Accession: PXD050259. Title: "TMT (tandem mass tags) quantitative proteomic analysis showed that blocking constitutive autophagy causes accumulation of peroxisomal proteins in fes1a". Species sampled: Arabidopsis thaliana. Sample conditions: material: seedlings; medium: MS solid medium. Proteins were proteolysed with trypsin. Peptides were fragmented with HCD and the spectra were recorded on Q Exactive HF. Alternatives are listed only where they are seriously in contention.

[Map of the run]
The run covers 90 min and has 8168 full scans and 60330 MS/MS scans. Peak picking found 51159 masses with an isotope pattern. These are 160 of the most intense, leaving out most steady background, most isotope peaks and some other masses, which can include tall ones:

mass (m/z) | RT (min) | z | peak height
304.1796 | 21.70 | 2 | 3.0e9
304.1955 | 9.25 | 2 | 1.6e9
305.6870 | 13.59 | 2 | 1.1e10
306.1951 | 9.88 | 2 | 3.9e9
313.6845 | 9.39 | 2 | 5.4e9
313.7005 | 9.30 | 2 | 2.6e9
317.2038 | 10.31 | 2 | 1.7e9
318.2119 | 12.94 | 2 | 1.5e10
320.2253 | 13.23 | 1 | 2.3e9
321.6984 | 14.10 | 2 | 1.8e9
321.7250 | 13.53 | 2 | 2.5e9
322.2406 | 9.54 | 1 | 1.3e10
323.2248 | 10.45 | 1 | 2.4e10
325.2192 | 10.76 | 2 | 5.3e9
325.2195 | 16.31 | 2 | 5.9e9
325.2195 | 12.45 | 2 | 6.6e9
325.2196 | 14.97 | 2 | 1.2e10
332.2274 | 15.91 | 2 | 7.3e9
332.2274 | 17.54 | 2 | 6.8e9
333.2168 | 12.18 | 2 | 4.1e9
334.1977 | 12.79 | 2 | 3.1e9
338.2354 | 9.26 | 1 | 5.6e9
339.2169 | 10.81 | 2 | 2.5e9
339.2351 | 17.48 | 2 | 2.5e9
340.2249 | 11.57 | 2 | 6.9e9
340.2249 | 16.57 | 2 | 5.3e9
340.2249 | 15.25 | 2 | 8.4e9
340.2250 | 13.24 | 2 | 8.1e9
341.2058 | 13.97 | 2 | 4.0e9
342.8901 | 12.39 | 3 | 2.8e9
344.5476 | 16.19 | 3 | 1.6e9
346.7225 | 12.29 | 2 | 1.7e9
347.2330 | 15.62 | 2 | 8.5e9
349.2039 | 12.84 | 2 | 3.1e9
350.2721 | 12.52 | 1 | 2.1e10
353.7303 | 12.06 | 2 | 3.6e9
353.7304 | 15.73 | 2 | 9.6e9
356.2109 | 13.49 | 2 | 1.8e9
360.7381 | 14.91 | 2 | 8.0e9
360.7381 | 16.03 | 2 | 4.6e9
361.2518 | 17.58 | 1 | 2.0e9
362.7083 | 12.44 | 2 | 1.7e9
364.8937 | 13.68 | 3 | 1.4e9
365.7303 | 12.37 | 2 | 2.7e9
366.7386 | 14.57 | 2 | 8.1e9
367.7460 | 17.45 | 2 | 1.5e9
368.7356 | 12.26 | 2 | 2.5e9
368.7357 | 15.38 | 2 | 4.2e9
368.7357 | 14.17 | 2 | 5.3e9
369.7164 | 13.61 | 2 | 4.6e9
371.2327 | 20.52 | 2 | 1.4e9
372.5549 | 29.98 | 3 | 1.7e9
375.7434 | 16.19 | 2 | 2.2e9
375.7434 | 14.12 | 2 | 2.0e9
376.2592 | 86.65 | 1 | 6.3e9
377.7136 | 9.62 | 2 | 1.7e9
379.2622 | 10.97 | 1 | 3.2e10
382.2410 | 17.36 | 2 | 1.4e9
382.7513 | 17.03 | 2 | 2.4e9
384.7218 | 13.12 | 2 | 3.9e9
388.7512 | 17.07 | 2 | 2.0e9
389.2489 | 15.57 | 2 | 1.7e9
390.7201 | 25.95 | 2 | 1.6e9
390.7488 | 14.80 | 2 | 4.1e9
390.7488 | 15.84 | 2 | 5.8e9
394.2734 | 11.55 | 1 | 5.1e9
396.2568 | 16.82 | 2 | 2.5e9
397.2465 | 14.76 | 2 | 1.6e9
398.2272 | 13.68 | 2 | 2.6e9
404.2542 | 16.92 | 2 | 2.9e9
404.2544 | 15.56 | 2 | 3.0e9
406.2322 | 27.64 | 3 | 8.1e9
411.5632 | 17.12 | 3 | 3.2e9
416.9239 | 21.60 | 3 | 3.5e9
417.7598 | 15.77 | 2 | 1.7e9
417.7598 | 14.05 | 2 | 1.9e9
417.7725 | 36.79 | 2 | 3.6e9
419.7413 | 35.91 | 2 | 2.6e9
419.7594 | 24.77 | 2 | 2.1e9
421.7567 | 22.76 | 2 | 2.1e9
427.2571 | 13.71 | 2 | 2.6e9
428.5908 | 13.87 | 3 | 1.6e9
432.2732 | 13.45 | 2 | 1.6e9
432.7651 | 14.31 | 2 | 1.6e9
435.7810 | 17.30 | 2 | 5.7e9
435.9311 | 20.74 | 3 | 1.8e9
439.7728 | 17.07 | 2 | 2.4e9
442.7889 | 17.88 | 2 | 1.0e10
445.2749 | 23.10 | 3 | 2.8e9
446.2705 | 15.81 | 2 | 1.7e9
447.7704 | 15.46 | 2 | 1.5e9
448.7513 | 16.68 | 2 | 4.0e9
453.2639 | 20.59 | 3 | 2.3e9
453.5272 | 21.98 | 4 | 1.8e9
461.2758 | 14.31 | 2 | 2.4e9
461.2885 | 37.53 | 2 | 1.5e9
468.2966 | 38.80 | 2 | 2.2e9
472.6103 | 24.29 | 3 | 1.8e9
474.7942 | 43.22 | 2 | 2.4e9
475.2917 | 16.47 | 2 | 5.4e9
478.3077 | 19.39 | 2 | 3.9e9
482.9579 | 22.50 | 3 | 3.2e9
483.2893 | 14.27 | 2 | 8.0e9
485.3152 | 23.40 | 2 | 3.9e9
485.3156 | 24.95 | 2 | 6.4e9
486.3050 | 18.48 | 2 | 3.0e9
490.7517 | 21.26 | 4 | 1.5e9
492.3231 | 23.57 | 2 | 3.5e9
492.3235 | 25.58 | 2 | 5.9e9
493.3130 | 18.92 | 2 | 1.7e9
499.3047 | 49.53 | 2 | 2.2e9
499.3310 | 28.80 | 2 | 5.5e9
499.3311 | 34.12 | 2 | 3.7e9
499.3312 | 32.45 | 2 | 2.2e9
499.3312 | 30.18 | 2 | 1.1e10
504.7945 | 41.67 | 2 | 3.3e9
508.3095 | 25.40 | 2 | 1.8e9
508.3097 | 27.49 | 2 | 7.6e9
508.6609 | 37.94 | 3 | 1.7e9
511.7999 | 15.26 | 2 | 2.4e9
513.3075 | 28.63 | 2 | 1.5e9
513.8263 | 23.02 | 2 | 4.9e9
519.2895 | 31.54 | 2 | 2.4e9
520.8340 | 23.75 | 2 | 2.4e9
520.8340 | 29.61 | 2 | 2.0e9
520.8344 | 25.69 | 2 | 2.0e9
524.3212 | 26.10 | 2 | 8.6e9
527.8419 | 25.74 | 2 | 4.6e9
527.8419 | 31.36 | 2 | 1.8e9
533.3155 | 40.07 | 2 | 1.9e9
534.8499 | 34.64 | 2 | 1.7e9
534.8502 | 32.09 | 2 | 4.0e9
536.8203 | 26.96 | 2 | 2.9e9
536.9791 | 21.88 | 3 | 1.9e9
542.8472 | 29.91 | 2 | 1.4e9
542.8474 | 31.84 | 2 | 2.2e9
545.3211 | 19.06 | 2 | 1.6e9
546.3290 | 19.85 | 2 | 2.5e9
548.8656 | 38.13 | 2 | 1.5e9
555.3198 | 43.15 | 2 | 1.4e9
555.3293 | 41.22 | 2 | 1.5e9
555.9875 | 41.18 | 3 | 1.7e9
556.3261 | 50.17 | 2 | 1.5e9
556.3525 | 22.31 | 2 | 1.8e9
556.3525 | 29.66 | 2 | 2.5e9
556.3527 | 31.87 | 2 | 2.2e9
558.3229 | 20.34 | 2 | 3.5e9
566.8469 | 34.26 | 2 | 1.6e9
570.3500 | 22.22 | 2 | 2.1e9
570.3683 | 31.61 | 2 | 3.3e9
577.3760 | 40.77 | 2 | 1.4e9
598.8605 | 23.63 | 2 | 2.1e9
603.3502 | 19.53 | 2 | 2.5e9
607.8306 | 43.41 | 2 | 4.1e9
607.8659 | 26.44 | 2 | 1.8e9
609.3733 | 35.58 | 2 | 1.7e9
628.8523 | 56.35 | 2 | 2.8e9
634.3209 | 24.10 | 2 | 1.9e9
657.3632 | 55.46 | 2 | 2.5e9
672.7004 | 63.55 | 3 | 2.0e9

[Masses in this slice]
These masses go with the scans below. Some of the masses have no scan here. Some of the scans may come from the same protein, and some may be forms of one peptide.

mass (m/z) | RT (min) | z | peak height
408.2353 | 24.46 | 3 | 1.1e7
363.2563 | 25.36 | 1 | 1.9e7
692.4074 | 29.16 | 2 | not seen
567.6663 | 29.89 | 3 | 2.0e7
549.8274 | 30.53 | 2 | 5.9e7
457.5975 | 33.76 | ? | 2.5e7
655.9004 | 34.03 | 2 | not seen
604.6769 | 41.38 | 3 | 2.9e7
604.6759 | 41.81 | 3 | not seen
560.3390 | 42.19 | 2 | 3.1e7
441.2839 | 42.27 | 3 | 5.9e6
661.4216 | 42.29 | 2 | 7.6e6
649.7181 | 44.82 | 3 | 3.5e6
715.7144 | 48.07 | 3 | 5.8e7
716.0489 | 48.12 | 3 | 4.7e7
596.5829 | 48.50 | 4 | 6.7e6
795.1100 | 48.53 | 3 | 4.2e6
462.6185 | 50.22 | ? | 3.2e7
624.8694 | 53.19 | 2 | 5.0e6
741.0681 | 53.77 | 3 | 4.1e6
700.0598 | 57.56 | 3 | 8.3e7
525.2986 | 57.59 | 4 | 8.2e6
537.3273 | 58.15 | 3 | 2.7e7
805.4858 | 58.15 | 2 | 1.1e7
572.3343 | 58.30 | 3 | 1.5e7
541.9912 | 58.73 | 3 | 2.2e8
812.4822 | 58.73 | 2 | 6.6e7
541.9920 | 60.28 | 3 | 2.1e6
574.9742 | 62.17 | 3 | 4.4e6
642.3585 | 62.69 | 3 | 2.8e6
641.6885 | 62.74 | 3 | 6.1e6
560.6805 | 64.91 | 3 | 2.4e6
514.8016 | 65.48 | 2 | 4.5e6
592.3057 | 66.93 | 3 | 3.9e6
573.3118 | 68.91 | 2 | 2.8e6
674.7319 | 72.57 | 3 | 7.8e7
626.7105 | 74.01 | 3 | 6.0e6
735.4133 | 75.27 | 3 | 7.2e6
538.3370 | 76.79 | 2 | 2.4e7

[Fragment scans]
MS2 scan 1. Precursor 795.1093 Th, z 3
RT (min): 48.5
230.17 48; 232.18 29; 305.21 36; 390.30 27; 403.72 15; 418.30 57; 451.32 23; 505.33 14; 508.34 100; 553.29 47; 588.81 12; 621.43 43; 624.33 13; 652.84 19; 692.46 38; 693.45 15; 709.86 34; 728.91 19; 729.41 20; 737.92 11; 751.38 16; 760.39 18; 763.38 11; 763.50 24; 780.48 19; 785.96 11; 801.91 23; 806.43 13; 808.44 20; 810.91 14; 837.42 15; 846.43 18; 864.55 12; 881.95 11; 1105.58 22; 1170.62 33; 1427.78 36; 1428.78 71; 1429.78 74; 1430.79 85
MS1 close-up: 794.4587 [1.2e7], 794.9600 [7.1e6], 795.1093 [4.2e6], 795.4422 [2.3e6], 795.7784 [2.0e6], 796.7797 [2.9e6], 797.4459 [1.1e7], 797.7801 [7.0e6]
What each peak is: 305.21 [whole tag], 403.72 [b4++], 451.32 [y1], 508.34 [y2], 553.29 [b7++], 588.81 [b8++], 621.43 [y3], 624.33 [b9++], 652.84 [b10++], 692.46 [y4], 709.86 [b11++], 751.38 [b12-H2O++], 760.39 [b12++], 763.50 [y5], 801.91 [b13-H2O++], 806.43 [b4], 810.91 [b13++], 837.42 [b14-H2O++], 846.43 [b14++], 864.55 [y6], 881.95 [b15++], 1105.58 [b7]
Likeliest peptide: [TMTpro]-ERTDALDAAGNTTAAIGK[TMTpro]
Assignment confidence: 99%
Protein: Pyrophosphate-energized vacuolar membrane proton pump 1 (AVP1, P31414)

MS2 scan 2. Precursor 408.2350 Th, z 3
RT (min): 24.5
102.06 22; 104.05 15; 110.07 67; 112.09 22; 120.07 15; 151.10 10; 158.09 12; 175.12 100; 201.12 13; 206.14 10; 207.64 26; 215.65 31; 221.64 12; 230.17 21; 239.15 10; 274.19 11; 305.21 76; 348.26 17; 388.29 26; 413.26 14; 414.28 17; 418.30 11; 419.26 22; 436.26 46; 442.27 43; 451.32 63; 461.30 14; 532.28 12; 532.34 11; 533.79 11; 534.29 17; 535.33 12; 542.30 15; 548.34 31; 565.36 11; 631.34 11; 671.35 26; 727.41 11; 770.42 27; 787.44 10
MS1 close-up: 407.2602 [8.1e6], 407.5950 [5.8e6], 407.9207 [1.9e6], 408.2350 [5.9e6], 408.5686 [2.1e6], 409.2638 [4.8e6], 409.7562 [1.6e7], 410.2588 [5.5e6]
What each peak is: 102.06 [imm(E)], 104.05 [imm(M)], 112.09 [imm(R-NH3)], 158.09 [y1-NH3], 175.12 [y1], 215.65 [y3++], 305.21 [whole tag], 413.26 [y3-NH3], 436.26 [b1], 535.33 [b2], 542.30 [y4-NH3], 671.35 [y5-NH3], 770.42 [y6-NH3], 787.44 [y6]
Likeliest peptide: [TMTpro]-MVEEVRR
Assignment confidence: 98%
Protein: Pyrophosphate-energized vacuolar membrane proton pump 1 (AVP1, P31414)

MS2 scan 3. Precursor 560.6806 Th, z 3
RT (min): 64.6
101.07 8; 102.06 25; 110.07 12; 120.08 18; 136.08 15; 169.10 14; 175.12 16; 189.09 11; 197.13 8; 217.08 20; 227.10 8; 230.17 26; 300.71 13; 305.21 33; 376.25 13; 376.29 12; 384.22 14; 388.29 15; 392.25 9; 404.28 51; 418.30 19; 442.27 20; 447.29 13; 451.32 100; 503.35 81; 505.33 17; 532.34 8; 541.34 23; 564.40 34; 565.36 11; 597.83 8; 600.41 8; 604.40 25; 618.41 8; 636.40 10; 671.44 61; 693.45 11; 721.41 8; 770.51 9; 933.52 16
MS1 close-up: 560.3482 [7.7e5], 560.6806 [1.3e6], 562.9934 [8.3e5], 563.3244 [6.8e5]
What each peak is: 102.06 [imm(E)], 169.10 [int(PA)], 189.09 [int(SE-CO)], 197.13 [int(VP)], 217.08 [int(SE)], 305.21 [whole tag], 376.29 [a1], 404.28 [b1], 451.32 [y1], 503.35 [b2], 564.40 [y2], 600.41 [b3], 671.44 [b4], 693.45 [y3], 770.51 [b5]
Likeliest peptide: [TMTpro]-VVPAVSEELK[TMTpro] as its M+1 isotope
Assignment confidence: 99%
Protein: Eukaryotic translation initiation factor 2 subunit alpha (EIF2A, Q9FE78)

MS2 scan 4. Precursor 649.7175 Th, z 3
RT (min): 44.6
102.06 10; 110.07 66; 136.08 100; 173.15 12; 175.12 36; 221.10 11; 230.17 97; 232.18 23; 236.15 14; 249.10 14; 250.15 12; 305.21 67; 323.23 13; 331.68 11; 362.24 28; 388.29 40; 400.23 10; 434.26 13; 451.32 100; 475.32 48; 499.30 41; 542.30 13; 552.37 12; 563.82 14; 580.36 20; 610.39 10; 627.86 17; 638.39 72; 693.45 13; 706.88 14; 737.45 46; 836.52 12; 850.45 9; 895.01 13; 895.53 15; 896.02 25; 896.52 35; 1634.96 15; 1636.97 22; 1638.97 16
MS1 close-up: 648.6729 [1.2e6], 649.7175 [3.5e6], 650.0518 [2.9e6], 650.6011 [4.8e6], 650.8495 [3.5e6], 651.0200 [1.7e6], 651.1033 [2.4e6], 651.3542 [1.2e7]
What each peak is: 102.06 [imm(E)], 305.21 [whole tag], 451.32 [y1], 563.82 [b4++], 580.36 [y2], 627.86 [b5++], 693.45 [y3]
Likeliest peptide: [TMTpro]-K[TMTpro]MEEQLEK[TMTpro]
Assignment confidence: 95%
Protein: Remorin 1.4 (REM1.4, Q9FFA5)

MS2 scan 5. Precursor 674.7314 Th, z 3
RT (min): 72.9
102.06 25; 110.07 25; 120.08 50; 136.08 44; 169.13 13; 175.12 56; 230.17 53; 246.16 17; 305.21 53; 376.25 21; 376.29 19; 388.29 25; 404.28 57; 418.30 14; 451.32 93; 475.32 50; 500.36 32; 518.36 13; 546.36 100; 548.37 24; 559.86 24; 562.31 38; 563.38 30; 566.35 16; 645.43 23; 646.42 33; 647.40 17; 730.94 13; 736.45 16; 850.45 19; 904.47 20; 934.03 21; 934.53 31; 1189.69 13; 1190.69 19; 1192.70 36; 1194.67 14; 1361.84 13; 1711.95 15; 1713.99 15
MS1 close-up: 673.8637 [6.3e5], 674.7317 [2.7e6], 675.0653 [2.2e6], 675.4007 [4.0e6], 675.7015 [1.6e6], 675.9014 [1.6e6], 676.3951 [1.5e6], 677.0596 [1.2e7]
What each peak is: 102.06 [imm(E)], 175.12 [y1], 305.21 [whole tag], 376.25 [b1], 559.86 [y7++], 562.31 [b3], 730.94 [y11++], 904.47 [b7]
Likeliest peptide: [TMTpro]-AADVGADLVGK[TMTpro]IER
Assignment confidence: 90%
Protein: Pyrophosphate-energized vacuolar membrane proton pump 1 (AVP1, P31414)

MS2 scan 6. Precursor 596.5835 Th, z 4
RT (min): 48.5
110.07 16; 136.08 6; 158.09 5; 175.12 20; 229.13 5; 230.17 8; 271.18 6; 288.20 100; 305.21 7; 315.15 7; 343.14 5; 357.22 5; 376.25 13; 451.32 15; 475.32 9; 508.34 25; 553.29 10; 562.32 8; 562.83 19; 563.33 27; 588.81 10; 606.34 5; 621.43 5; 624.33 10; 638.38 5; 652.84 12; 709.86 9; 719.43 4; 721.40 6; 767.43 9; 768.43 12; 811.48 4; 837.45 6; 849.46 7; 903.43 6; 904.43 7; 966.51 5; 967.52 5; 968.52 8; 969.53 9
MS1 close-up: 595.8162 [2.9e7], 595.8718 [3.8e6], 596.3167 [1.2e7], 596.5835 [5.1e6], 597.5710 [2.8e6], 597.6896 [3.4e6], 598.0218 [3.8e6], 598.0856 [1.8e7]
The same neutral mass as scan 1, at another charge and at about the same time. The peaks in common include that scan's b7++, b8++, b9++, b10++, b11++, y1, y2 and y3.
What each peak is: 305.21 [whole tag], 451.32 [y1], 508.34 [y2], 553.29 [b7++], 588.81 [b8++], 621.43 [y3], 624.33 [b9++], 652.84 [b10++], 709.86 [b11++]
Likeliest peptide: [TMTpro]-ERTDALDAAGNTTAAIGK[TMTpro]
Assignment confidence: 90%
Protein: Pyrophosphate-energized vacuolar membrane proton pump 1 (AVP1, P31414)

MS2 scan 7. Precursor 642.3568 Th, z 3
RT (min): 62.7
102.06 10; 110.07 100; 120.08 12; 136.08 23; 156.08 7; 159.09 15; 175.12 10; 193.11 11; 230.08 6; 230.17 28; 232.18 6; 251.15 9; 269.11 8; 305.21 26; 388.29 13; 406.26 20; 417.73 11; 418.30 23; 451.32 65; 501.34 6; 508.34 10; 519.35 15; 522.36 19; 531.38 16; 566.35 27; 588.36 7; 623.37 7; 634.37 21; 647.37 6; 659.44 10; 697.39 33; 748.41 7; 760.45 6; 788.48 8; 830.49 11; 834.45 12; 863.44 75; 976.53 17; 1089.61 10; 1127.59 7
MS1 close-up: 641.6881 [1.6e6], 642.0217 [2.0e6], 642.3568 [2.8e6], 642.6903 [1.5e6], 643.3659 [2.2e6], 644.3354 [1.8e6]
What each peak is: 110.07 [imm(H)], 230.08 [int(DN)], 251.15 [int(LH)], 269.11 [int(HM)], 305.21 [whole tag], 406.26 [b1], 417.73 [y4++], 451.32 [y1], 501.34 [b2-H2O], 519.35 [b2], 566.35 [y2], 634.37 [b3], 697.39 [y3], 748.41 [b4], 834.45 [y4], 863.44 [b5], 976.53 [b6], 1089.61 [b7]
Likeliest peptide: [TMTpro]-TIDNDILHMDK[TMTpro] as its M+2 isotope
Assignment confidence: 99%
Protein: ATP-dependent 6-phosphofructokinase 5, chloroplastic (PFK5, Q8VYN6)

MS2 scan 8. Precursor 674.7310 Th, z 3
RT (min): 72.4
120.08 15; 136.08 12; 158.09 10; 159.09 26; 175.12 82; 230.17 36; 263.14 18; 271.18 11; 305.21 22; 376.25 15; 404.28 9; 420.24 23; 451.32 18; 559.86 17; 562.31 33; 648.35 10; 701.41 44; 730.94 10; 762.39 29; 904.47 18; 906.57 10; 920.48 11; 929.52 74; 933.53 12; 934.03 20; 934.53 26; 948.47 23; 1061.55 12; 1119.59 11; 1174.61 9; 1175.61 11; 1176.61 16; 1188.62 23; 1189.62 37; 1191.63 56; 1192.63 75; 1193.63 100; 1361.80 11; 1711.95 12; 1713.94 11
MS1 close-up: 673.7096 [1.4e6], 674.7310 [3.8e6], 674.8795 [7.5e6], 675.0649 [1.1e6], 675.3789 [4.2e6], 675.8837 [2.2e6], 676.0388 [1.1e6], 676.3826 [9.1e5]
The same precursor as scan 5. Recurring here: that scan's b1, b3, b7, y1, y7++ and y11++.
What each peak is: 158.09 [y1-NH3], 175.12 [y1], 305.21 [whole tag], 376.25 [b1], 559.86 [y7++], 562.31 [b3], 730.94 [y11++], 904.47 [b7], 906.57 [y5], 1361.80 [y10]
Likeliest peptide: [TMTpro]-AADVGADLVGK[TMTpro]IER
Assignment confidence: 90%
Protein: Pyrophosphate-energized vacuolar membrane proton pump 1 (AVP1, P31414)
Likely co-fragmented peptide: [TMTpro]-DVEGGWLLR/2 at m/z 674.88, with 648.35 [b3], 701.41 [y6], 762.39 [b5], 929.52 [y8], 948.47 [b6], 1061.55 [b7]

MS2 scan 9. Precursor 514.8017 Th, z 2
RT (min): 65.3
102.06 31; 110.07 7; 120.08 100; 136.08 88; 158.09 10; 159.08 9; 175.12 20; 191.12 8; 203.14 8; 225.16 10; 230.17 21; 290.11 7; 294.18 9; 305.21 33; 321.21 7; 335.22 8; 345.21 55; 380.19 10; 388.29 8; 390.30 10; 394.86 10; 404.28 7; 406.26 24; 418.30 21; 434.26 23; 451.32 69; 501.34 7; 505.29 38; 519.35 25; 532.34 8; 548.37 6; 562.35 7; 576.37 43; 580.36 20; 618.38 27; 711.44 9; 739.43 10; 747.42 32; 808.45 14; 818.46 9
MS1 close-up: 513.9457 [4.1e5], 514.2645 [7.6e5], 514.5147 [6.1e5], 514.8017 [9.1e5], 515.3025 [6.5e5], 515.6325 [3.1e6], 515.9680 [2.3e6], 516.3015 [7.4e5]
What each peak is: 136.08 [imm(Y)], 203.14 [y2], 305.21 [whole tag], 406.26 [b1], 501.34 [b2-H2O], 519.35 [b2], 548.37 [a3], 576.37 [b3], 711.44 [a4], 739.43 [b4], 808.45 [b5-H2O]
Likeliest peptide: [TMTpro]-TIGYSAL
Assignment confidence: 95%
Protein: Acetyl-CoA acetyltransferase 1 (ACCT1, Q9FIK7)

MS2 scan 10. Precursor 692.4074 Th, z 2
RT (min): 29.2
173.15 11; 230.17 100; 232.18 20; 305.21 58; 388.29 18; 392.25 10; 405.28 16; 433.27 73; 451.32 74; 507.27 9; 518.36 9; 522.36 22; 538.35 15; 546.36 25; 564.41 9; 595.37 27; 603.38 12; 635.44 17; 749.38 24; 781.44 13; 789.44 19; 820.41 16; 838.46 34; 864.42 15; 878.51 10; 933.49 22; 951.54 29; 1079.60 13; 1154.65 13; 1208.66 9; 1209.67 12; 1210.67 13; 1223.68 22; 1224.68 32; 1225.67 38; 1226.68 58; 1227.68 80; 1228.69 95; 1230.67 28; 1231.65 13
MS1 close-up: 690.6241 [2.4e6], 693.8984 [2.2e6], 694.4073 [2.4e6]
What each peak is: 305.21 [whole tag], 405.28 [a1], 433.27 [b1], 451.32 [y1], 518.36 [a2], 538.35 [y2], 546.36 [b2], 595.37 [y3], 603.38 [b3], 781.44 [y5], 789.44 [b5], 838.46 [y6], 933.49 [b7], 951.54 [y7]
Likeliest peptide: [TMTpro]-QLGGEGSK[TMTpro]
Assignment confidence: 99%
Protein: hypothetical protein (AT9943_LOCUS7311, A0A7G2E7Z7)

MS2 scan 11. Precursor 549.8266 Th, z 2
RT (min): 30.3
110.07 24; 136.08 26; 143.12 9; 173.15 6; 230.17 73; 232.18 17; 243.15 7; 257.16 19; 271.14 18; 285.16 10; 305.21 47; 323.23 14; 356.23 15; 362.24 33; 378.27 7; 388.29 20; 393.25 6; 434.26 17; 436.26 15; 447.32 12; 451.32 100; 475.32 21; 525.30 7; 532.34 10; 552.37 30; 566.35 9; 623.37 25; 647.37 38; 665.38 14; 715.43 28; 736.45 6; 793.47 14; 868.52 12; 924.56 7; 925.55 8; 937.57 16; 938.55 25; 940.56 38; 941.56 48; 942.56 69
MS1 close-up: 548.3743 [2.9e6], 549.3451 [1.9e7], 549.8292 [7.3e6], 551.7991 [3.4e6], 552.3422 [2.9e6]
What each peak is: 136.08 [imm(Y)], 243.15 [a4], 271.14 [b4], 285.16 [int(GGGI)], 305.21 [whole tag], 451.32 [y1], 552.37 [y2], 715.43 [y3], 942.56 [y6]
Likeliest peptide: VGGGIYTK[TMTpro]
Assignment confidence: 99%
Protein: Pyrophosphate-energized vacuolar membrane proton pump 1 (AVP1, P31414)

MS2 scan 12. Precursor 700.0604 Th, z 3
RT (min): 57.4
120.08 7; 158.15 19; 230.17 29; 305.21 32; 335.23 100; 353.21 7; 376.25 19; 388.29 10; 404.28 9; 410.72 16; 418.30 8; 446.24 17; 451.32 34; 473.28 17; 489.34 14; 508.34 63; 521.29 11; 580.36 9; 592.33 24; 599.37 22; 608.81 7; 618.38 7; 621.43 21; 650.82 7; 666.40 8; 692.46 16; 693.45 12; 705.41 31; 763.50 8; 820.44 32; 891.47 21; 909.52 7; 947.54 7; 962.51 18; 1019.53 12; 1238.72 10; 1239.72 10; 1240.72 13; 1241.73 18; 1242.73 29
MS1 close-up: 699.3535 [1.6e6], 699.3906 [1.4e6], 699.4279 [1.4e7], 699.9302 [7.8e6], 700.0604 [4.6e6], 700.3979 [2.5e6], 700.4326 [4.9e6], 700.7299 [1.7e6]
Relative to scan 6, the neutral mass is about 285.15 Da lighter. Recurring here: scan 6's y1, y2 and y3.
What each peak is: 305.21 [whole tag], 451.32 [y1], 508.34 [y2], 521.29 [b2], 592.33 [b3], 621.43 [y3], 692.46 [y4], 705.41 [b4], 763.50 [y5], 820.44 [b5], 891.47 [b6], 962.51 [b7], 1019.53 [b8]
Likeliest peptide: [TMTpro]-TDALDAAGNTTAAIGK[TMTpro]
Assignment confidence: 99%
Protein: Pyrophosphate-energized vacuolar membrane proton pump 1 (AVP1, P31414)

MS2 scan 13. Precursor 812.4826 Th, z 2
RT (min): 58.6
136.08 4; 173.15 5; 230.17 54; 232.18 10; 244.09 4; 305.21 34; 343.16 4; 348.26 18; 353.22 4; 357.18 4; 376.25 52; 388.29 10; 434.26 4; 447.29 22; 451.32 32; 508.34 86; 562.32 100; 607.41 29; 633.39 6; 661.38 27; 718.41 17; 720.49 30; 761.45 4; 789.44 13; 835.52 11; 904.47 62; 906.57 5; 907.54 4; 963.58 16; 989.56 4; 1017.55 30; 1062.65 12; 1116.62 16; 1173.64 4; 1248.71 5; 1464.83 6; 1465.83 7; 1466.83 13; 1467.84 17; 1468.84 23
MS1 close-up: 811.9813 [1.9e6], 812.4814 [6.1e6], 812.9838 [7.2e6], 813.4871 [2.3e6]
Compared with scan 8, the neutral mass is about 398.22 Da lighter. Recurring here: scan 8's b1, b3 and b7. Moved by the same mass: scan 8's y5 to 508.34 (y2 here), y10 to 963.58 (y7 here).
What each peak is: 244.09 [int(GAD)], 305.21 [whole tag], 343.16 [int(ADVG)], 348.26 [a1], 357.18 [int(GADL)], 376.25 [b1], 447.29 [b2], 451.32 [y1], 508.34 [y2], 562.32 [b3], 607.41 [y3], 633.39 [a4], 661.38 [b4], 718.41 [b5], 720.49 [y4], 761.45 [a6], 789.44 [b6], 835.52 [y5], 904.47 [b7], 963.58 [y7], 989.56 [a8], 1017.55 [b8], 1062.65 [y8], 1116.62 [b9], 1173.64 [b10], 1248.71 [y10]
Likeliest peptide: [TMTpro]-AADVGADLVGK[TMTpro]
Assignment confidence: 99%
Protein: Pyrophosphate-energized vacuolar membrane proton pump 1 (AVP1, P31414)

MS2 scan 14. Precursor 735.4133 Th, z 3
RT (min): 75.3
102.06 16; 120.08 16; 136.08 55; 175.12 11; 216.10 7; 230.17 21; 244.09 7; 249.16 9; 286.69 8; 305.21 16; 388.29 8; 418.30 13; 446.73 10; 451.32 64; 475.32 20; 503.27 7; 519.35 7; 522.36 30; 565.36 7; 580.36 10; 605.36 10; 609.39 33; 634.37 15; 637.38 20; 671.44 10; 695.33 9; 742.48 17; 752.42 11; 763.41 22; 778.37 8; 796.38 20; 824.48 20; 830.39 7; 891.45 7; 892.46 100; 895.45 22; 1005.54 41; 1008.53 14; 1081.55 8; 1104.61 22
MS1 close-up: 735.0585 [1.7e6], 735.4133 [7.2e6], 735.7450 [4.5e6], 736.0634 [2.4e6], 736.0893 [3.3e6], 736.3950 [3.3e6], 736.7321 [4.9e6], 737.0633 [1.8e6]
What each peak is: 102.06 [imm(E)], 136.08 [imm(Y)], 216.10 [int(SQ)], 305.21 [whole tag], 418.30 [b1], 451.32 [y1], 519.35 [b2], 522.36 [y2], 609.39 [y3], 634.37 [b3], 763.41 [b4], 824.48 [y5], 892.46 [b5], 1005.54 [b6], 1104.61 [b7]
Likeliest peptide: [TMTpro]-LTDEEIVYISQSAK[TMTpro]
Assignment confidence: 99%
Protein: Gamma carbonic anhydrase 2, mitochondrial (GAMMACA2, Q9C6B3)

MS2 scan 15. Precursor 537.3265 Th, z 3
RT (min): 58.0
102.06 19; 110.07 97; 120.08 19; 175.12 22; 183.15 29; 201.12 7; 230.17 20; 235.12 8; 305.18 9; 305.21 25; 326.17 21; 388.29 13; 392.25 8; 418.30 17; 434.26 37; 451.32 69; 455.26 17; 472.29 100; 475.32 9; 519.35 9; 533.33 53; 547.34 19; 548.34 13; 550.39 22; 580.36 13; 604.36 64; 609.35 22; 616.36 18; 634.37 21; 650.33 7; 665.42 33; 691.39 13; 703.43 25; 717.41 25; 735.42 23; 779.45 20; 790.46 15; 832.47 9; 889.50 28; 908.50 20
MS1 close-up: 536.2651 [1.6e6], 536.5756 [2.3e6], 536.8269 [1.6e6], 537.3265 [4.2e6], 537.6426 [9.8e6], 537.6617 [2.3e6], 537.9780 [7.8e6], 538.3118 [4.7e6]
What each peak is: 102.06 [imm(E)], 305.21 [whole tag], 326.17 [int(PID)], 434.26 [b1], 451.32 [y1], 519.35 [a2], 547.34 [b2], 550.39 [y2], 616.36 [b3-H2O], 634.37 [b3], 665.42 [y3], 717.41 [b4-H2O], 735.42 [b4], 832.47 [b5]
Likeliest peptide: [TMTpro]-EISTPIDVK[TMTpro]
Assignment confidence: 99%
Protein: ATP-dependent 6-phosphofructokinase 5, chloroplastic (PFK5, Q8VYN6)
Likely co-fragmented peptide: [TMTpro]-LDAVEGLHPSIR/3 at m/z 537.65, with 175.12 [y1], 472.29 [y4], 533.33 [b2], 604.36 [b3], 609.35 [y5], 703.43 [b4], 779.45 [y7], 889.50 [b6], 908.50 [y8]

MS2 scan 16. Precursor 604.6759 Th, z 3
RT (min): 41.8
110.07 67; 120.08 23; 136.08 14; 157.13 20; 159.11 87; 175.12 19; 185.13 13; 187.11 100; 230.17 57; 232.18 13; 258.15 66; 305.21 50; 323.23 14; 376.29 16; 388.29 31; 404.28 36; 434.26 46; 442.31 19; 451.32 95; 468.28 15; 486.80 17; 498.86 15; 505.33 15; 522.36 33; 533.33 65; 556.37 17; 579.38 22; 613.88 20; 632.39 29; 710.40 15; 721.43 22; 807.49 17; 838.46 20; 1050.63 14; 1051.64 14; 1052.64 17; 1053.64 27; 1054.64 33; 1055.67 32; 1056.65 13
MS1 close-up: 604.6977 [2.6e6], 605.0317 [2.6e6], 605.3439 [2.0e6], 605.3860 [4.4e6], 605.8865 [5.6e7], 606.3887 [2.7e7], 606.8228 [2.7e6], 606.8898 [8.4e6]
What each peak is: 110.07 [imm(H)], 136.08 [imm(Y)], 305.21 [whole tag], 451.32 [y1], 468.28 [b1], 505.33 [y2-NH3], 522.36 [y2], 710.40 [b3], 838.46 [b5]
Likeliest peptide: [TMTpro]-YIEAGVSEHAK[TMTpro]
Assignment confidence: 99%
Protein: Pyrophosphate-energized vacuolar membrane proton pump 1 (AVP1, P31414)

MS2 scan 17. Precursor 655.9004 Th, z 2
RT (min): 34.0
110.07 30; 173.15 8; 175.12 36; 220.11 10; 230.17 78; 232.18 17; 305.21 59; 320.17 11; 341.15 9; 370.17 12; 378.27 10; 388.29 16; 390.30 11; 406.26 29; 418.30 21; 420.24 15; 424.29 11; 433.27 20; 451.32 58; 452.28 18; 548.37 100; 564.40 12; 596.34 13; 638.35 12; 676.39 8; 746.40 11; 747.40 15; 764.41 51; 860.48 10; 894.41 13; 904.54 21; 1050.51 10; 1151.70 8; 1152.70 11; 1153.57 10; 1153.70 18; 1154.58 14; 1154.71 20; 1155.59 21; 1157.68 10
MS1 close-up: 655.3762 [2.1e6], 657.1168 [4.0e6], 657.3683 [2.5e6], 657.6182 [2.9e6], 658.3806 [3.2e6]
What each peak is: 305.21 [whole tag], 420.24 [b1], 451.32 [y1], 564.40 [y2], 747.40 [b5], 860.48 [b6]
Likeliest peptide: [TMTpro]-DAANAIK[TMTpro]
Assignment confidence: 90%
Protein: hypothetical protein (AT9943_LOCUS7311, A0A7G2E7Z7)

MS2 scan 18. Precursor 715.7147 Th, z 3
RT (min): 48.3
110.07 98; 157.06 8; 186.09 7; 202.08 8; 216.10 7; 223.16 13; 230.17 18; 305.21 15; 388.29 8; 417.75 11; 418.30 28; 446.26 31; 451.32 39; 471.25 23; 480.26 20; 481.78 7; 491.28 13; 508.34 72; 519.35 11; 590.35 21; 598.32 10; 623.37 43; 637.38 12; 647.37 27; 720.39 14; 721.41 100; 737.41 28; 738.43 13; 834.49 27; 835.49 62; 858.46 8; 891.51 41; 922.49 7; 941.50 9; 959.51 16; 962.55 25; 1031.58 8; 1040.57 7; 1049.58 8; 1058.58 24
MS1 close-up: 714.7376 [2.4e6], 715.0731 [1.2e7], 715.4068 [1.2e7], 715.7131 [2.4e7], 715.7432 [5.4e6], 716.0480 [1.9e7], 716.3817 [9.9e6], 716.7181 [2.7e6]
What each peak is: 186.09 [int(AN)], 202.08 [int(SGG)], 216.10 [int(GAS)], 305.21 [whole tag], 418.30 [b1], 451.32 [y1], 508.34 [y2], 519.35 [b2], 623.37 [y3], 720.39 [y4-NH3], 721.41 [b4], 737.41 [y4], 834.49 [b5], 891.51 [b6], 922.49 [y7], 962.55 [b7], 1031.58 [b8-H2O], 1049.58 [b8]
Likeliest peptide: [TMTpro]-LTSDLGASSSGGANN[Deamidated]GK[TMTpro]
Assignment confidence: 99%
Protein: Pyrophosphate-energized vacuolar membrane proton pump 1 (AVP1, P31414)

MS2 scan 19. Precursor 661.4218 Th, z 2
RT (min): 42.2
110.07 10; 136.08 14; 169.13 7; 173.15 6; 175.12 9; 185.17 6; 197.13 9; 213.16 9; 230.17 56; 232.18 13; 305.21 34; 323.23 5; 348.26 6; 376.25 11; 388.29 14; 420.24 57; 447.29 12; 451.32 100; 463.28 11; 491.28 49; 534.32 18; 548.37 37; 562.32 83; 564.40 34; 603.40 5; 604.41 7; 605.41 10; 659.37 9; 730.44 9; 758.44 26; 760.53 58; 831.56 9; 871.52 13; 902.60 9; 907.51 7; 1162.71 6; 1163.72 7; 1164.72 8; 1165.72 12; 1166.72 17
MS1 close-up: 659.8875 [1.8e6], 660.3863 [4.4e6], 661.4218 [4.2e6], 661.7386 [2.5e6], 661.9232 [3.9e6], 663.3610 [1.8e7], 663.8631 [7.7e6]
What each peak is: 169.13 [int(PV-CO)], 185.17 [int(VI-CO)], 197.13 [int(PV)], 213.16 [int(VI)], 305.21 [whole tag], 420.24 [b1], 451.32 [y1], 463.28 [a2], 491.28 [b2], 534.32 [a3], 562.32 [b3], 564.40 [y2], 659.37 [b4], 730.44 [a5], 758.44 [b5], 760.53 [y4], 831.56 [y5], 871.52 [b6], 902.60 [y6]
Likeliest peptide: [TMTpro]-DAAPVIK[TMTpro]
Assignment confidence: 99%
Protein: ATP-dependent (S)-NAD(P)H-hydrate dehydratase (At5g19150, Q94AF2)

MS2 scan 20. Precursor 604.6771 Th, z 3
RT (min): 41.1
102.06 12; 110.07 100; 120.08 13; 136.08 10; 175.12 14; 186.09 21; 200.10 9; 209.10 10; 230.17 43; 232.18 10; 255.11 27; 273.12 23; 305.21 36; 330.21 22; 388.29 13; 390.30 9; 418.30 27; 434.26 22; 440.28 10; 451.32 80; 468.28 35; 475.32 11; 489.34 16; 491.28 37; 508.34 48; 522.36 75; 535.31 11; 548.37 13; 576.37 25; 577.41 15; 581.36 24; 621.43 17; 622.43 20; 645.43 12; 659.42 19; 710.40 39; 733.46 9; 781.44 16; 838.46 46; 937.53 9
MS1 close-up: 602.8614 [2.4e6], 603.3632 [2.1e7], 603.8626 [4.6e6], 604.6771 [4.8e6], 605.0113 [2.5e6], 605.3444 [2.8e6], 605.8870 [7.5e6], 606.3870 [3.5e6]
Same precursor as scan 16. The peaks in common include scan 16's b1, b3, b5, y1 and y2.
What each peak is: 102.06 [imm(E)], 110.07 [imm(H)], 136.08 [imm(Y)], 209.10 [int(HA)], 305.21 [whole tag], 330.21 [y3++], 440.28 [a1], 451.32 [y1], 468.28 [b1], 522.36 [y2], 581.36 [b2], 659.42 [y3], 710.40 [b3], 781.44 [b4], 838.46 [b5], 937.53 [b6]
Likeliest peptide: [TMTpro]-YIEAGVSEHAK[TMTpro]
Assignment confidence: 99%
Protein: Pyrophosphate-energized vacuolar membrane proton pump 1 (AVP1, P31414)

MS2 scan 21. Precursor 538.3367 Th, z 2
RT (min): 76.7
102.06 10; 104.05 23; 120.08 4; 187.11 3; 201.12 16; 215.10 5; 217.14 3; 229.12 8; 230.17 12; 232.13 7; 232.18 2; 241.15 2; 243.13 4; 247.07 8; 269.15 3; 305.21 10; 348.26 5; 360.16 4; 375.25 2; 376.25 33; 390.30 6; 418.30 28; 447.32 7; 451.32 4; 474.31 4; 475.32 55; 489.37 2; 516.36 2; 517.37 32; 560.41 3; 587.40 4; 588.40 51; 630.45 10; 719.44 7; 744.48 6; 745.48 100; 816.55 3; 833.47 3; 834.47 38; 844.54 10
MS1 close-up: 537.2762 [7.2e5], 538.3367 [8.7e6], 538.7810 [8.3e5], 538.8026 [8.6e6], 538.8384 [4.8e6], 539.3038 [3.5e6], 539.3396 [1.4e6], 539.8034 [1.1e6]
What each peak is: 215.10 [y2-NH3], 232.13 [y2], 305.21 [whole tag], 390.30 [a1], 418.30 [b1], 489.37 [a2], 517.37 [b2], 630.45 [b3], 745.48 [b4], 816.55 [a5], 844.54 [b5]
Likeliest peptide: [TMTpro]-LVLDVVN
Assignment confidence: 90%
Protein: Cytochrome c1 2, heme protein, mitochondrial (CYC1-2, Q9FKS5) (or a close relative)

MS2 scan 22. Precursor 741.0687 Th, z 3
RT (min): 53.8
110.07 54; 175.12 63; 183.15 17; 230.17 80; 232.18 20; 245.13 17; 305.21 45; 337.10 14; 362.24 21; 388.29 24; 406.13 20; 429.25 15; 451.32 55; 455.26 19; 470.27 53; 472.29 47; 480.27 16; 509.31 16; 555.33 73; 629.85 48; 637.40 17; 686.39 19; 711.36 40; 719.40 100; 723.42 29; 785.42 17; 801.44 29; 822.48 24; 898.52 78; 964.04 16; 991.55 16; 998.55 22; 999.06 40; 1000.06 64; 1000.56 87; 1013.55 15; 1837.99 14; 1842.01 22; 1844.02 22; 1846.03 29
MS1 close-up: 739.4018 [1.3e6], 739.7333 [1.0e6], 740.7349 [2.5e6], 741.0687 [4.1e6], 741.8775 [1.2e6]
What each peak is: 175.12 [y1], 245.13 [y2-NH3], 305.21 [whole tag], 362.24 [b1], 455.26 [y4-NH3], 472.29 [y4], 509.31 [b2], 555.33 [y5-CH4SO], 629.85 [b6++], 686.39 [b7++], 711.36 [b4], 719.40 [prec-CH4SO+++], 785.42 [y7-CH4SO], 801.44 [b9++]
Likeliest peptide: [TMTpro]-GFSDK[TMTpro]DLTEM[Oxidation]PLSR as its M+1 isotope
Assignment confidence: 99%
Protein: ATP-dependent 6-phosphofructokinase 5, chloroplastic (PFK5, Q8VYN6)

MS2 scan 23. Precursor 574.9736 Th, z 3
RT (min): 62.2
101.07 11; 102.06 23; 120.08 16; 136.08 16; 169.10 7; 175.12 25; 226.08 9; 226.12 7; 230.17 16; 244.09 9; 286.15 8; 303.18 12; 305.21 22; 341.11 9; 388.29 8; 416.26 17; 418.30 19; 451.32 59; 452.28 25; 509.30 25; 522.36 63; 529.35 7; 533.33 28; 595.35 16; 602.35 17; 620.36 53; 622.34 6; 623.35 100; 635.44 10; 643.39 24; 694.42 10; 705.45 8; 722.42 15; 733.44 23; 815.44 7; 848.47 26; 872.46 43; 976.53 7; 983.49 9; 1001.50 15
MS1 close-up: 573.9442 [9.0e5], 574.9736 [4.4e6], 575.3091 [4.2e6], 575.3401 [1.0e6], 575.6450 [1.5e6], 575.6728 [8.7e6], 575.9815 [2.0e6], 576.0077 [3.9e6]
What each peak is: 101.07 [imm(Q)], 102.06 [imm(E)], 120.08 [imm(F)], 175.12 [y1], 226.08 [int(EGG-H2O)], 244.09 [int(EGG)], 286.15 [y2-NH3], 303.18 [y2], 305.21 [whole tag], 416.26 [y3], 452.28 [b1], 509.30 [b2], 529.35 [y4], 595.35 [a3], 623.35 [b3], 643.39 [y5], 694.42 [a4], 722.42 [b4], 815.44 [y7], 872.46 [y8], 983.49 [y9-H2O], 1001.50 [y9]
Likeliest peptide: [TMTpro]-FGNVEGGDNLLQR
Assignment confidence: 99%
Protein: PDZ domain-containing protein (AN1_LOCUS26087, A0A654GC64)

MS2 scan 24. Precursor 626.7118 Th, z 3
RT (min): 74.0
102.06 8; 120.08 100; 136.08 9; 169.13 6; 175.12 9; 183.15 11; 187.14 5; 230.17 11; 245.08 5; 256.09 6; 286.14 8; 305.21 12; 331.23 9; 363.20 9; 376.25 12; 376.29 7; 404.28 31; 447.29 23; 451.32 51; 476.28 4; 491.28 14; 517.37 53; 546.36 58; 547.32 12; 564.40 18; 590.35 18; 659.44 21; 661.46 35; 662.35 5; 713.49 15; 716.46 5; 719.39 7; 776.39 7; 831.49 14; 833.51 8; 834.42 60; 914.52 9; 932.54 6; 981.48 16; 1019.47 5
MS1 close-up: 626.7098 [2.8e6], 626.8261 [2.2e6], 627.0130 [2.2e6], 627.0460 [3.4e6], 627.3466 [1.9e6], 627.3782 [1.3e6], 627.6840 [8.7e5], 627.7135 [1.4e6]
What each peak is: 286.14 [int(IGD)], 305.21 [whole tag], 331.23 [y3++], 376.25 [b1], 447.29 [b2], 451.32 [y1], 546.36 [b3], 564.40 [y2], 659.44 [b4], 661.46 [y3], 716.46 [b5], 831.49 [b6], 833.51 [y5], 914.52 [b7-H2O], 932.54 [b7]
Likeliest peptide: [TMTpro]-AAVIGDTIGDPLK[TMTpro]
Assignment confidence: 99%
Protein: Pyrophosphate-energized vacuolar membrane proton pump 1 (AVP1, P31414)

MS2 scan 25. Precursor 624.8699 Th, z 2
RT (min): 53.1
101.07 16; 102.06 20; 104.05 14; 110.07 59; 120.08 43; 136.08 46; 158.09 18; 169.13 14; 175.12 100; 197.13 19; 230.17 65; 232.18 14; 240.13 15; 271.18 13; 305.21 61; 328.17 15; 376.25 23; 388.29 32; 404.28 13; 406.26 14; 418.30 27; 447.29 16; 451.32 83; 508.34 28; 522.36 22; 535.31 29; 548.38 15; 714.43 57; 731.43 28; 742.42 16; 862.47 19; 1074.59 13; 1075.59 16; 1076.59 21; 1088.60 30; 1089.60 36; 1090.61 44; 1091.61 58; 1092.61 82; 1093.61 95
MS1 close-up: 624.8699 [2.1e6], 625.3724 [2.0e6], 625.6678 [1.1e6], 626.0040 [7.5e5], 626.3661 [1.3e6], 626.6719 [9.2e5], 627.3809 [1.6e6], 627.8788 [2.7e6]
What each peak is: 102.06 [imm(E)], 104.05 [imm(M)], 158.09 [y1-NH3], 175.12 [y1], 271.18 [y2-NH3], 305.21 [whole tag], 328.17 [int(PVM)], 406.26 [b1], 535.31 [b2], 714.43 [y6], 731.43 [b4], 862.47 [b5]
Likeliest peptide: [TMTpro]-TEPVMVLR
Assignment confidence: 99%
Protein: Eukaryotic translation initiation factor 2 subunit alpha (EIF2A, Q9FE78)

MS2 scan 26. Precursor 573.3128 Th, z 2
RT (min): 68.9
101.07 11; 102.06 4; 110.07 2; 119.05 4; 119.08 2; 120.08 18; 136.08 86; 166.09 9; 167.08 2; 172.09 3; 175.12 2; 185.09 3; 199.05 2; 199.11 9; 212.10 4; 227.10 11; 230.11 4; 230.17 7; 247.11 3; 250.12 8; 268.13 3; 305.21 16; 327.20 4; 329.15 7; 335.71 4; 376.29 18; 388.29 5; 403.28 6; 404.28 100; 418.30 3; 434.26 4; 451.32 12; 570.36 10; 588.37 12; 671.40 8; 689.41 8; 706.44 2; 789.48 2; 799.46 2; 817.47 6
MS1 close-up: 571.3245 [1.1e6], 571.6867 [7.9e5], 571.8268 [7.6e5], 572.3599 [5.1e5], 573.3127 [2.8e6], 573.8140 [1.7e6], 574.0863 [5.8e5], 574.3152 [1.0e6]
What each peak is: 101.07 [imm(Q)], 120.08 [imm(F)], 136.08 [imm(Y)], 166.09 [y1], 167.08 [int(PS-H2O)], 185.09 [int(PS)], 212.10 [int(TQ-H2O)], 230.11 [int(TQ)], 305.21 [whole tag], 329.15 [y2], 376.29 [a1], 404.28 [b1], 570.36 [b3-H2O], 588.37 [b3], 671.40 [b4-H2O], 689.41 [b4], 789.48 [a5], 799.46 [b5-H2O], 817.47 [b5]
Likeliest peptide: [TMTpro]-VPSTQYF
Assignment confidence: 95%
Protein: Gamma carbonic anhydrase 2, mitochondrial (GAMMACA2, Q9C6B3)

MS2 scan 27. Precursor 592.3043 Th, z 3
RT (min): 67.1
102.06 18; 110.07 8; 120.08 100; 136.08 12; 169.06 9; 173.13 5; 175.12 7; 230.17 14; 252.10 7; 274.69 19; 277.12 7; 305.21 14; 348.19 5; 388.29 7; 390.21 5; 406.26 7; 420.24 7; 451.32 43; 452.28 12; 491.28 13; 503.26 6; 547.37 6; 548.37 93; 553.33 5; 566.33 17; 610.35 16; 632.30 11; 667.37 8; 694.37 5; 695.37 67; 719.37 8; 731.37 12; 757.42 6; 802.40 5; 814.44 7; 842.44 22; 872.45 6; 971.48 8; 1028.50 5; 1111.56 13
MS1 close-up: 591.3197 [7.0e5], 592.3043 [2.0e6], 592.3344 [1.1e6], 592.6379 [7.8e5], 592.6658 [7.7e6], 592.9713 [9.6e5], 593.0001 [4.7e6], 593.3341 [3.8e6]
What each peak is: 102.06 [imm(E)], 120.08 [imm(F)], 175.12 [y1], 305.21 [whole tag], 406.26 [b1], 503.26 [y4], 553.33 [b2], 610.35 [b3], 632.30 [y5], 731.37 [y6], 757.42 [b4], 802.40 [y7], 872.45 [b5]
Likeliest peptide: [TMTpro]-TFGFDTAVEEAQR
Assignment confidence: 99%
Protein: ATP-dependent 6-phosphofructokinase 5, chloroplastic (PFK5, Q8VYN6)

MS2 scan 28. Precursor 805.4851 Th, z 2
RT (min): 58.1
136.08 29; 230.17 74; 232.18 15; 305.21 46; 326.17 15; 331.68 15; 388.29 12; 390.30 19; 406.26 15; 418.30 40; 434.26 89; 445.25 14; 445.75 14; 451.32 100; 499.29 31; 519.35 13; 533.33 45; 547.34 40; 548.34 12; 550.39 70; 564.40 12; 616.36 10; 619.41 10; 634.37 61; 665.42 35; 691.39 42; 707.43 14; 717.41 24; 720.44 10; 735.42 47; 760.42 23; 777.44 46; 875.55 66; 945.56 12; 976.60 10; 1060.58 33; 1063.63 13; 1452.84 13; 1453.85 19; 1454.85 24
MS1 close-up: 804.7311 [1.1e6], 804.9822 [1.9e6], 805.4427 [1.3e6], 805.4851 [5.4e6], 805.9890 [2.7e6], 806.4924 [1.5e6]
Same neutral mass as scan 15, in a different charge state and at about the same time. The peaks in common include that scan's b1, b2, b3, b4, y1, y2 and y3.
What each peak is: 305.21 [whole tag], 326.17 [int(PID)], 406.26 [a1], 434.26 [b1], 451.32 [y1], 519.35 [a2], 547.34 [b2], 550.39 [y2], 616.36 [b3-H2O], 634.37 [b3], 665.42 [y3], 707.43 [a4], 717.41 [b4-H2O], 735.42 [b4], 875.55 [y5], 945.56 [b6], 976.60 [y6], 1060.58 [b7], 1063.63 [y7]
Likeliest peptide: [TMTpro]-EISTPIDVK[TMTpro]
Assignment confidence: 99%
Protein: ATP-dependent 6-phosphofructokinase 5, chloroplastic (PFK5, Q8VYN6)

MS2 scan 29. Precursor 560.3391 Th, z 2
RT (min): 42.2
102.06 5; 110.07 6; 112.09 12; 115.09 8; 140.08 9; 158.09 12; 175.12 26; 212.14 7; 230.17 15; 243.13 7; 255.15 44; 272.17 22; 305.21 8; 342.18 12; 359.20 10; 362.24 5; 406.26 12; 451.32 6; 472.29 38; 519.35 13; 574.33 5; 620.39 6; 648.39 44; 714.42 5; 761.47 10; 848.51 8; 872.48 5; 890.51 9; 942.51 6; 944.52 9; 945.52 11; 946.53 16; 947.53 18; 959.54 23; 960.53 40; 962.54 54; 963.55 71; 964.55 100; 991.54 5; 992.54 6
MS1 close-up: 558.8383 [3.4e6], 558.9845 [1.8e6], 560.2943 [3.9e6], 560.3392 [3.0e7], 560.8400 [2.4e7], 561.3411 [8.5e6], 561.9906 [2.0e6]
What each peak is: 102.06 [imm(E)], 112.09 [imm(R-NH3)], 158.09 [y1-NH3], 175.12 [y1], 255.15 [y2-NH3], 272.17 [y2], 305.21 [whole tag], 342.18 [y3-NH3], 359.20 [y3], 406.26 [b1], 472.29 [y4], 519.35 [b2], 620.39 [a3], 648.39 [b3], 714.42 [y6], 761.47 [b4], 848.51 [b5]
Likeliest peptide: [TMTpro]-TLEISPR
Assignment confidence: 99%
Protein: Dihydroneopterin aldolase 2 (FOLB2, Q9FM54)

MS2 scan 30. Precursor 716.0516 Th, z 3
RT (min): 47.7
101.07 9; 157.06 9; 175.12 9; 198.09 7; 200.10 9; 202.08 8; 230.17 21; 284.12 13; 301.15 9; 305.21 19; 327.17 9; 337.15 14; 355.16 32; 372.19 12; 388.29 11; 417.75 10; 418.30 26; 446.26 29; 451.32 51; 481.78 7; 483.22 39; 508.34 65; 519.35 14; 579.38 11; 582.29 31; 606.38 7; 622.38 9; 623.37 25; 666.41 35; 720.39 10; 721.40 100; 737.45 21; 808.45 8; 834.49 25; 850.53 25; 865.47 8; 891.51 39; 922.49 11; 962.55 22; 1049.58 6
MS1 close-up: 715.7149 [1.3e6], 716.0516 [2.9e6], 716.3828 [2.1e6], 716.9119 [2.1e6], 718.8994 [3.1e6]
What each peak is: 202.08 [int(SGG)], 305.21 [whole tag], 418.30 [b1], 451.32 [y1], 508.34 [y2], 519.35 [b2], 606.38 [b3], 623.37 [y3], 720.39 [y4-NH3], 721.40 [b4], 808.45 [y5], 834.49 [b5], 865.47 [y6], 891.51 [b6], 922.49 [y7], 962.55 [b7], 1049.58 [b8]
Likeliest peptide: [TMTpro]-LTSDLGASSSGGANN[Deamidated]GK[TMTpro] as its M+1 isotope
Assignment confidence: 85%
Protein: Pyrophosphate-energized vacuolar membrane proton pump 1 (AVP1, P31414)

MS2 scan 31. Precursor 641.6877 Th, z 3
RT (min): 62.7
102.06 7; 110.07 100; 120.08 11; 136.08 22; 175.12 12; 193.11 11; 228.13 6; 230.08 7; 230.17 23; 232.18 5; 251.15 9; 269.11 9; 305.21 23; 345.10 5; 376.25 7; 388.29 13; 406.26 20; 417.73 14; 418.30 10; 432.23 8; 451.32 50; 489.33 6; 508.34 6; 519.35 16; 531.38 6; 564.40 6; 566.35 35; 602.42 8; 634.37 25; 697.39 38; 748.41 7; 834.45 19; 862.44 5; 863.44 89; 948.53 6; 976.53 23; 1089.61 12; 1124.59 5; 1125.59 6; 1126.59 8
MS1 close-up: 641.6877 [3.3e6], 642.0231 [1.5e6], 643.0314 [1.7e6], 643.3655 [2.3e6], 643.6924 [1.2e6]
What each peak is: 110.07 [imm(H)], 230.08 [int(DN)], 251.15 [int(LH)], 269.11 [int(HM)], 305.21 [whole tag], 345.10 [int(DND)], 406.26 [b1], 417.73 [y4++], 451.32 [y1], 519.35 [b2], 566.35 [y2], 634.37 [b3], 697.39 [y3], 748.41 [b4], 834.45 [y4], 863.44 [b5], 948.53 [a6], 976.53 [b6], 1089.61 [b7]
Likeliest peptide: [TMTpro]-TIDNDILHMDK[TMTpro]
Assignment confidence: 99%
Protein: ATP-dependent 6-phosphofructokinase 5, chloroplastic (PFK5, Q8VYN6)

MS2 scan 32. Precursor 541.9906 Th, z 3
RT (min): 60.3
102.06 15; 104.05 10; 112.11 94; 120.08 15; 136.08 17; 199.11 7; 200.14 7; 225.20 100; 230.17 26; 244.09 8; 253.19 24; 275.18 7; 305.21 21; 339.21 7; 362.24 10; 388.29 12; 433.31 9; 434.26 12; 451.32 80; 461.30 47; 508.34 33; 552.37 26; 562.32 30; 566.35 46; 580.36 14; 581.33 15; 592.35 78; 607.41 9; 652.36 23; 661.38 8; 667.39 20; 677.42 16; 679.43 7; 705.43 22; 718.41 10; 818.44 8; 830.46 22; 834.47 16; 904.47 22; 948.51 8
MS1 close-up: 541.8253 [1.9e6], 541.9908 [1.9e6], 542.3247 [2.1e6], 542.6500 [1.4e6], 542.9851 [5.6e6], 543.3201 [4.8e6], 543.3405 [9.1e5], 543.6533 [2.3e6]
The same neutral mass as scan 13, at another charge, but 2 min later. Shared peaks include that scan's b3, b4, b5, b7, y1, y2 and y3.
What each peak is: 244.09 [int(GAD)], 305.21 [whole tag], 433.31 [y1-H2O], 451.32 [y1], 508.34 [y2], 562.32 [b3], 607.41 [y3], 661.38 [b4], 718.41 [b5], 904.47 [b7]
Likeliest peptide: [TMTpro]-AADVGADLVGK[TMTpro]
Assignment confidence: 99%
Protein: Pyrophosphate-energized vacuolar membrane proton pump 1 (AVP1, P31414)

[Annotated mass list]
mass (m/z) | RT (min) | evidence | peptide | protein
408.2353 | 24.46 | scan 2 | [TMTpro]-MVEEVRR | AVP1
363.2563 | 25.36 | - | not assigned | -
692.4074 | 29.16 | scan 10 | [TMTpro]-QLGGEGSK[TMTpro] | hypothetical protein (A0A7G2E7Z7)
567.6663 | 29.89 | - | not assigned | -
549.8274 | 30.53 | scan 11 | VGGGIYTK[TMTpro] | AVP1
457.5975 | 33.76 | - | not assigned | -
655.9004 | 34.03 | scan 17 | [TMTpro]-DAANAIK[TMTpro] | hypothetical protein (A0A7G2E7Z7)
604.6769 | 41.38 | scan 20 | [TMTpro]-YIEAGVSEHAK[TMTpro] | AVP1
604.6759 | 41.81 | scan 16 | [TMTpro]-YIEAGVSEHAK[TMTpro] | AVP1
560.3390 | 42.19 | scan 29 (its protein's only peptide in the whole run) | [TMTpro]-TLEISPR | FOLB2 (rests on one peptide)
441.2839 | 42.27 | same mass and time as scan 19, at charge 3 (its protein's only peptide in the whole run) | [TMTpro]-DAAPVIK[TMTpro] | At5g19150 (rests on one peptide)
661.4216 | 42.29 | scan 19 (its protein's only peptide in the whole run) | [TMTpro]-DAAPVIK[TMTpro] | At5g19150 (rests on one peptide)
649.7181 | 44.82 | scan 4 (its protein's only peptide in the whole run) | [TMTpro]-K[TMTpro]MEEQLEK[TMTpro] | REM1.4 (rests on one peptide)
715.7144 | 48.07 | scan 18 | [TMTpro]-LTSDLGASSSGGANN[Deamidated]GK[TMTpro] | AVP1
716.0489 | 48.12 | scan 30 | [TMTpro]-LTSDLGASSSGGANN[Deamidated]GK[TMTpro] as its M+1 isotope | AVP1
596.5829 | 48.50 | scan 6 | [TMTpro]-ERTDALDAAGNTTAAIGK[TMTpro] | AVP1
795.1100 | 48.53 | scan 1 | [TMTpro]-ERTDALDAAGNTTAAIGK[TMTpro] | AVP1
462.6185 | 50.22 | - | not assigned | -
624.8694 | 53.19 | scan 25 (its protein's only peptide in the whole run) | [TMTpro]-TEPVMVLR | EIF2A (rests on one peptide)
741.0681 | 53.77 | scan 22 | [TMTpro]-GFSDK[TMTpro]DLTEM[Oxidation]PLSR as its M+1 isotope | PFK5
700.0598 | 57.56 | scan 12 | [TMTpro]-TDALDAAGNTTAAIGK[TMTpro] | AVP1
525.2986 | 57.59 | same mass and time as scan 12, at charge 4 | [TMTpro]-TDALDAAGNTTAAIGK[TMTpro] | AVP1
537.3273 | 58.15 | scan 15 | [TMTpro]-EISTPIDVK[TMTpro] | PFK5
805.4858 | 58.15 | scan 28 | [TMTpro]-EISTPIDVK[TMTpro] | PFK5
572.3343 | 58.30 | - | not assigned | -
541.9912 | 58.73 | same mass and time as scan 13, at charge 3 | [TMTpro]-AADVGADLVGK[TMTpro] | AVP1
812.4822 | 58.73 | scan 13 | [TMTpro]-AADVGADLVGK[TMTpro] | AVP1
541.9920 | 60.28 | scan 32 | [TMTpro]-AADVGADLVGK[TMTpro] | AVP1
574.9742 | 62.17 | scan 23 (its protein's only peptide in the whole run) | [TMTpro]-FGNVEGGDNLLQR | PDZ domain-containing protein (A0A654GC64) (rests on one peptide)
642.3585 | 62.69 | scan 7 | [TMTpro]-TIDNDILHMDK[TMTpro] as its M+2 isotope | PFK5
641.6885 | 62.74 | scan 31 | [TMTpro]-TIDNDILHMDK[TMTpro] | PFK5
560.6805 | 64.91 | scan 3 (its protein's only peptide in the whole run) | [TMTpro]-VVPAVSEELK[TMTpro] as its M+1 isotope | EIF2A (rests on one peptide)
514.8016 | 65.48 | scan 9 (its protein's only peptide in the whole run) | [TMTpro]-TIGYSAL | ACCT1 (rests on one peptide)
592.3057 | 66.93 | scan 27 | [TMTpro]-TFGFDTAVEEAQR | PFK5
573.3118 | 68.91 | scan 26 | [TMTpro]-VPSTQYF | GAMMACA2
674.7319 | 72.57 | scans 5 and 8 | [TMTpro]-AADVGADLVGK[TMTpro]IER | AVP1
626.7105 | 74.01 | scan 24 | [TMTpro]-AAVIGDTIGDPLK[TMTpro] | AVP1
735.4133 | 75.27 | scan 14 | [TMTpro]-LTDEEIVYISQSAK[TMTpro] | GAMMACA2
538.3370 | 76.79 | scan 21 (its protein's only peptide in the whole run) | [TMTpro]-LVLDVVN | CYC1-2 (or a close relative) (rests on one peptide)

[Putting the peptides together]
- Scans 1, 2, 5, 6, 8, 11, 12, 13, 16, 18, 20, 24, 30 and 32: 9 peptides of Pyrophosphate-energized vacuolar membrane proton pump 1 (AVP1, P31414). These scans cover residues 39-55, 247-268, 528-545, 608-614, 700-710 and 722-734 of its 770 residues.
- Scans 3 and 25: 2 peptides of Eukaryotic translation initiation factor 2 subunit alpha (EIF2A, Q9FE78). These scans cover residues 72-79 and 180-189 of its 344 residues.
- Scans 7, 15, 22, 27, 28 and 31: 4 peptides of ATP-dependent 6-phosphofructokinase 5, chloroplastic (PFK5, Q8VYN6). These scans cover residues 222-235, 307-330 and 446-454 of its 537 residues.
- Scans 10 and 17: 2 peptides of hypothetical protein (AT9943_LOCUS7311, A0A7G2E7Z7). These scans cover residues 1313-1320 and 1377-1383 of its 2347 residues.
- Scans 14 and 26: 2 peptides of Gamma carbonic anhydrase 2, mitochondrial (GAMMACA2, Q9C6B3). These scans cover residues 192-205 and 272-278 of its 278 residues.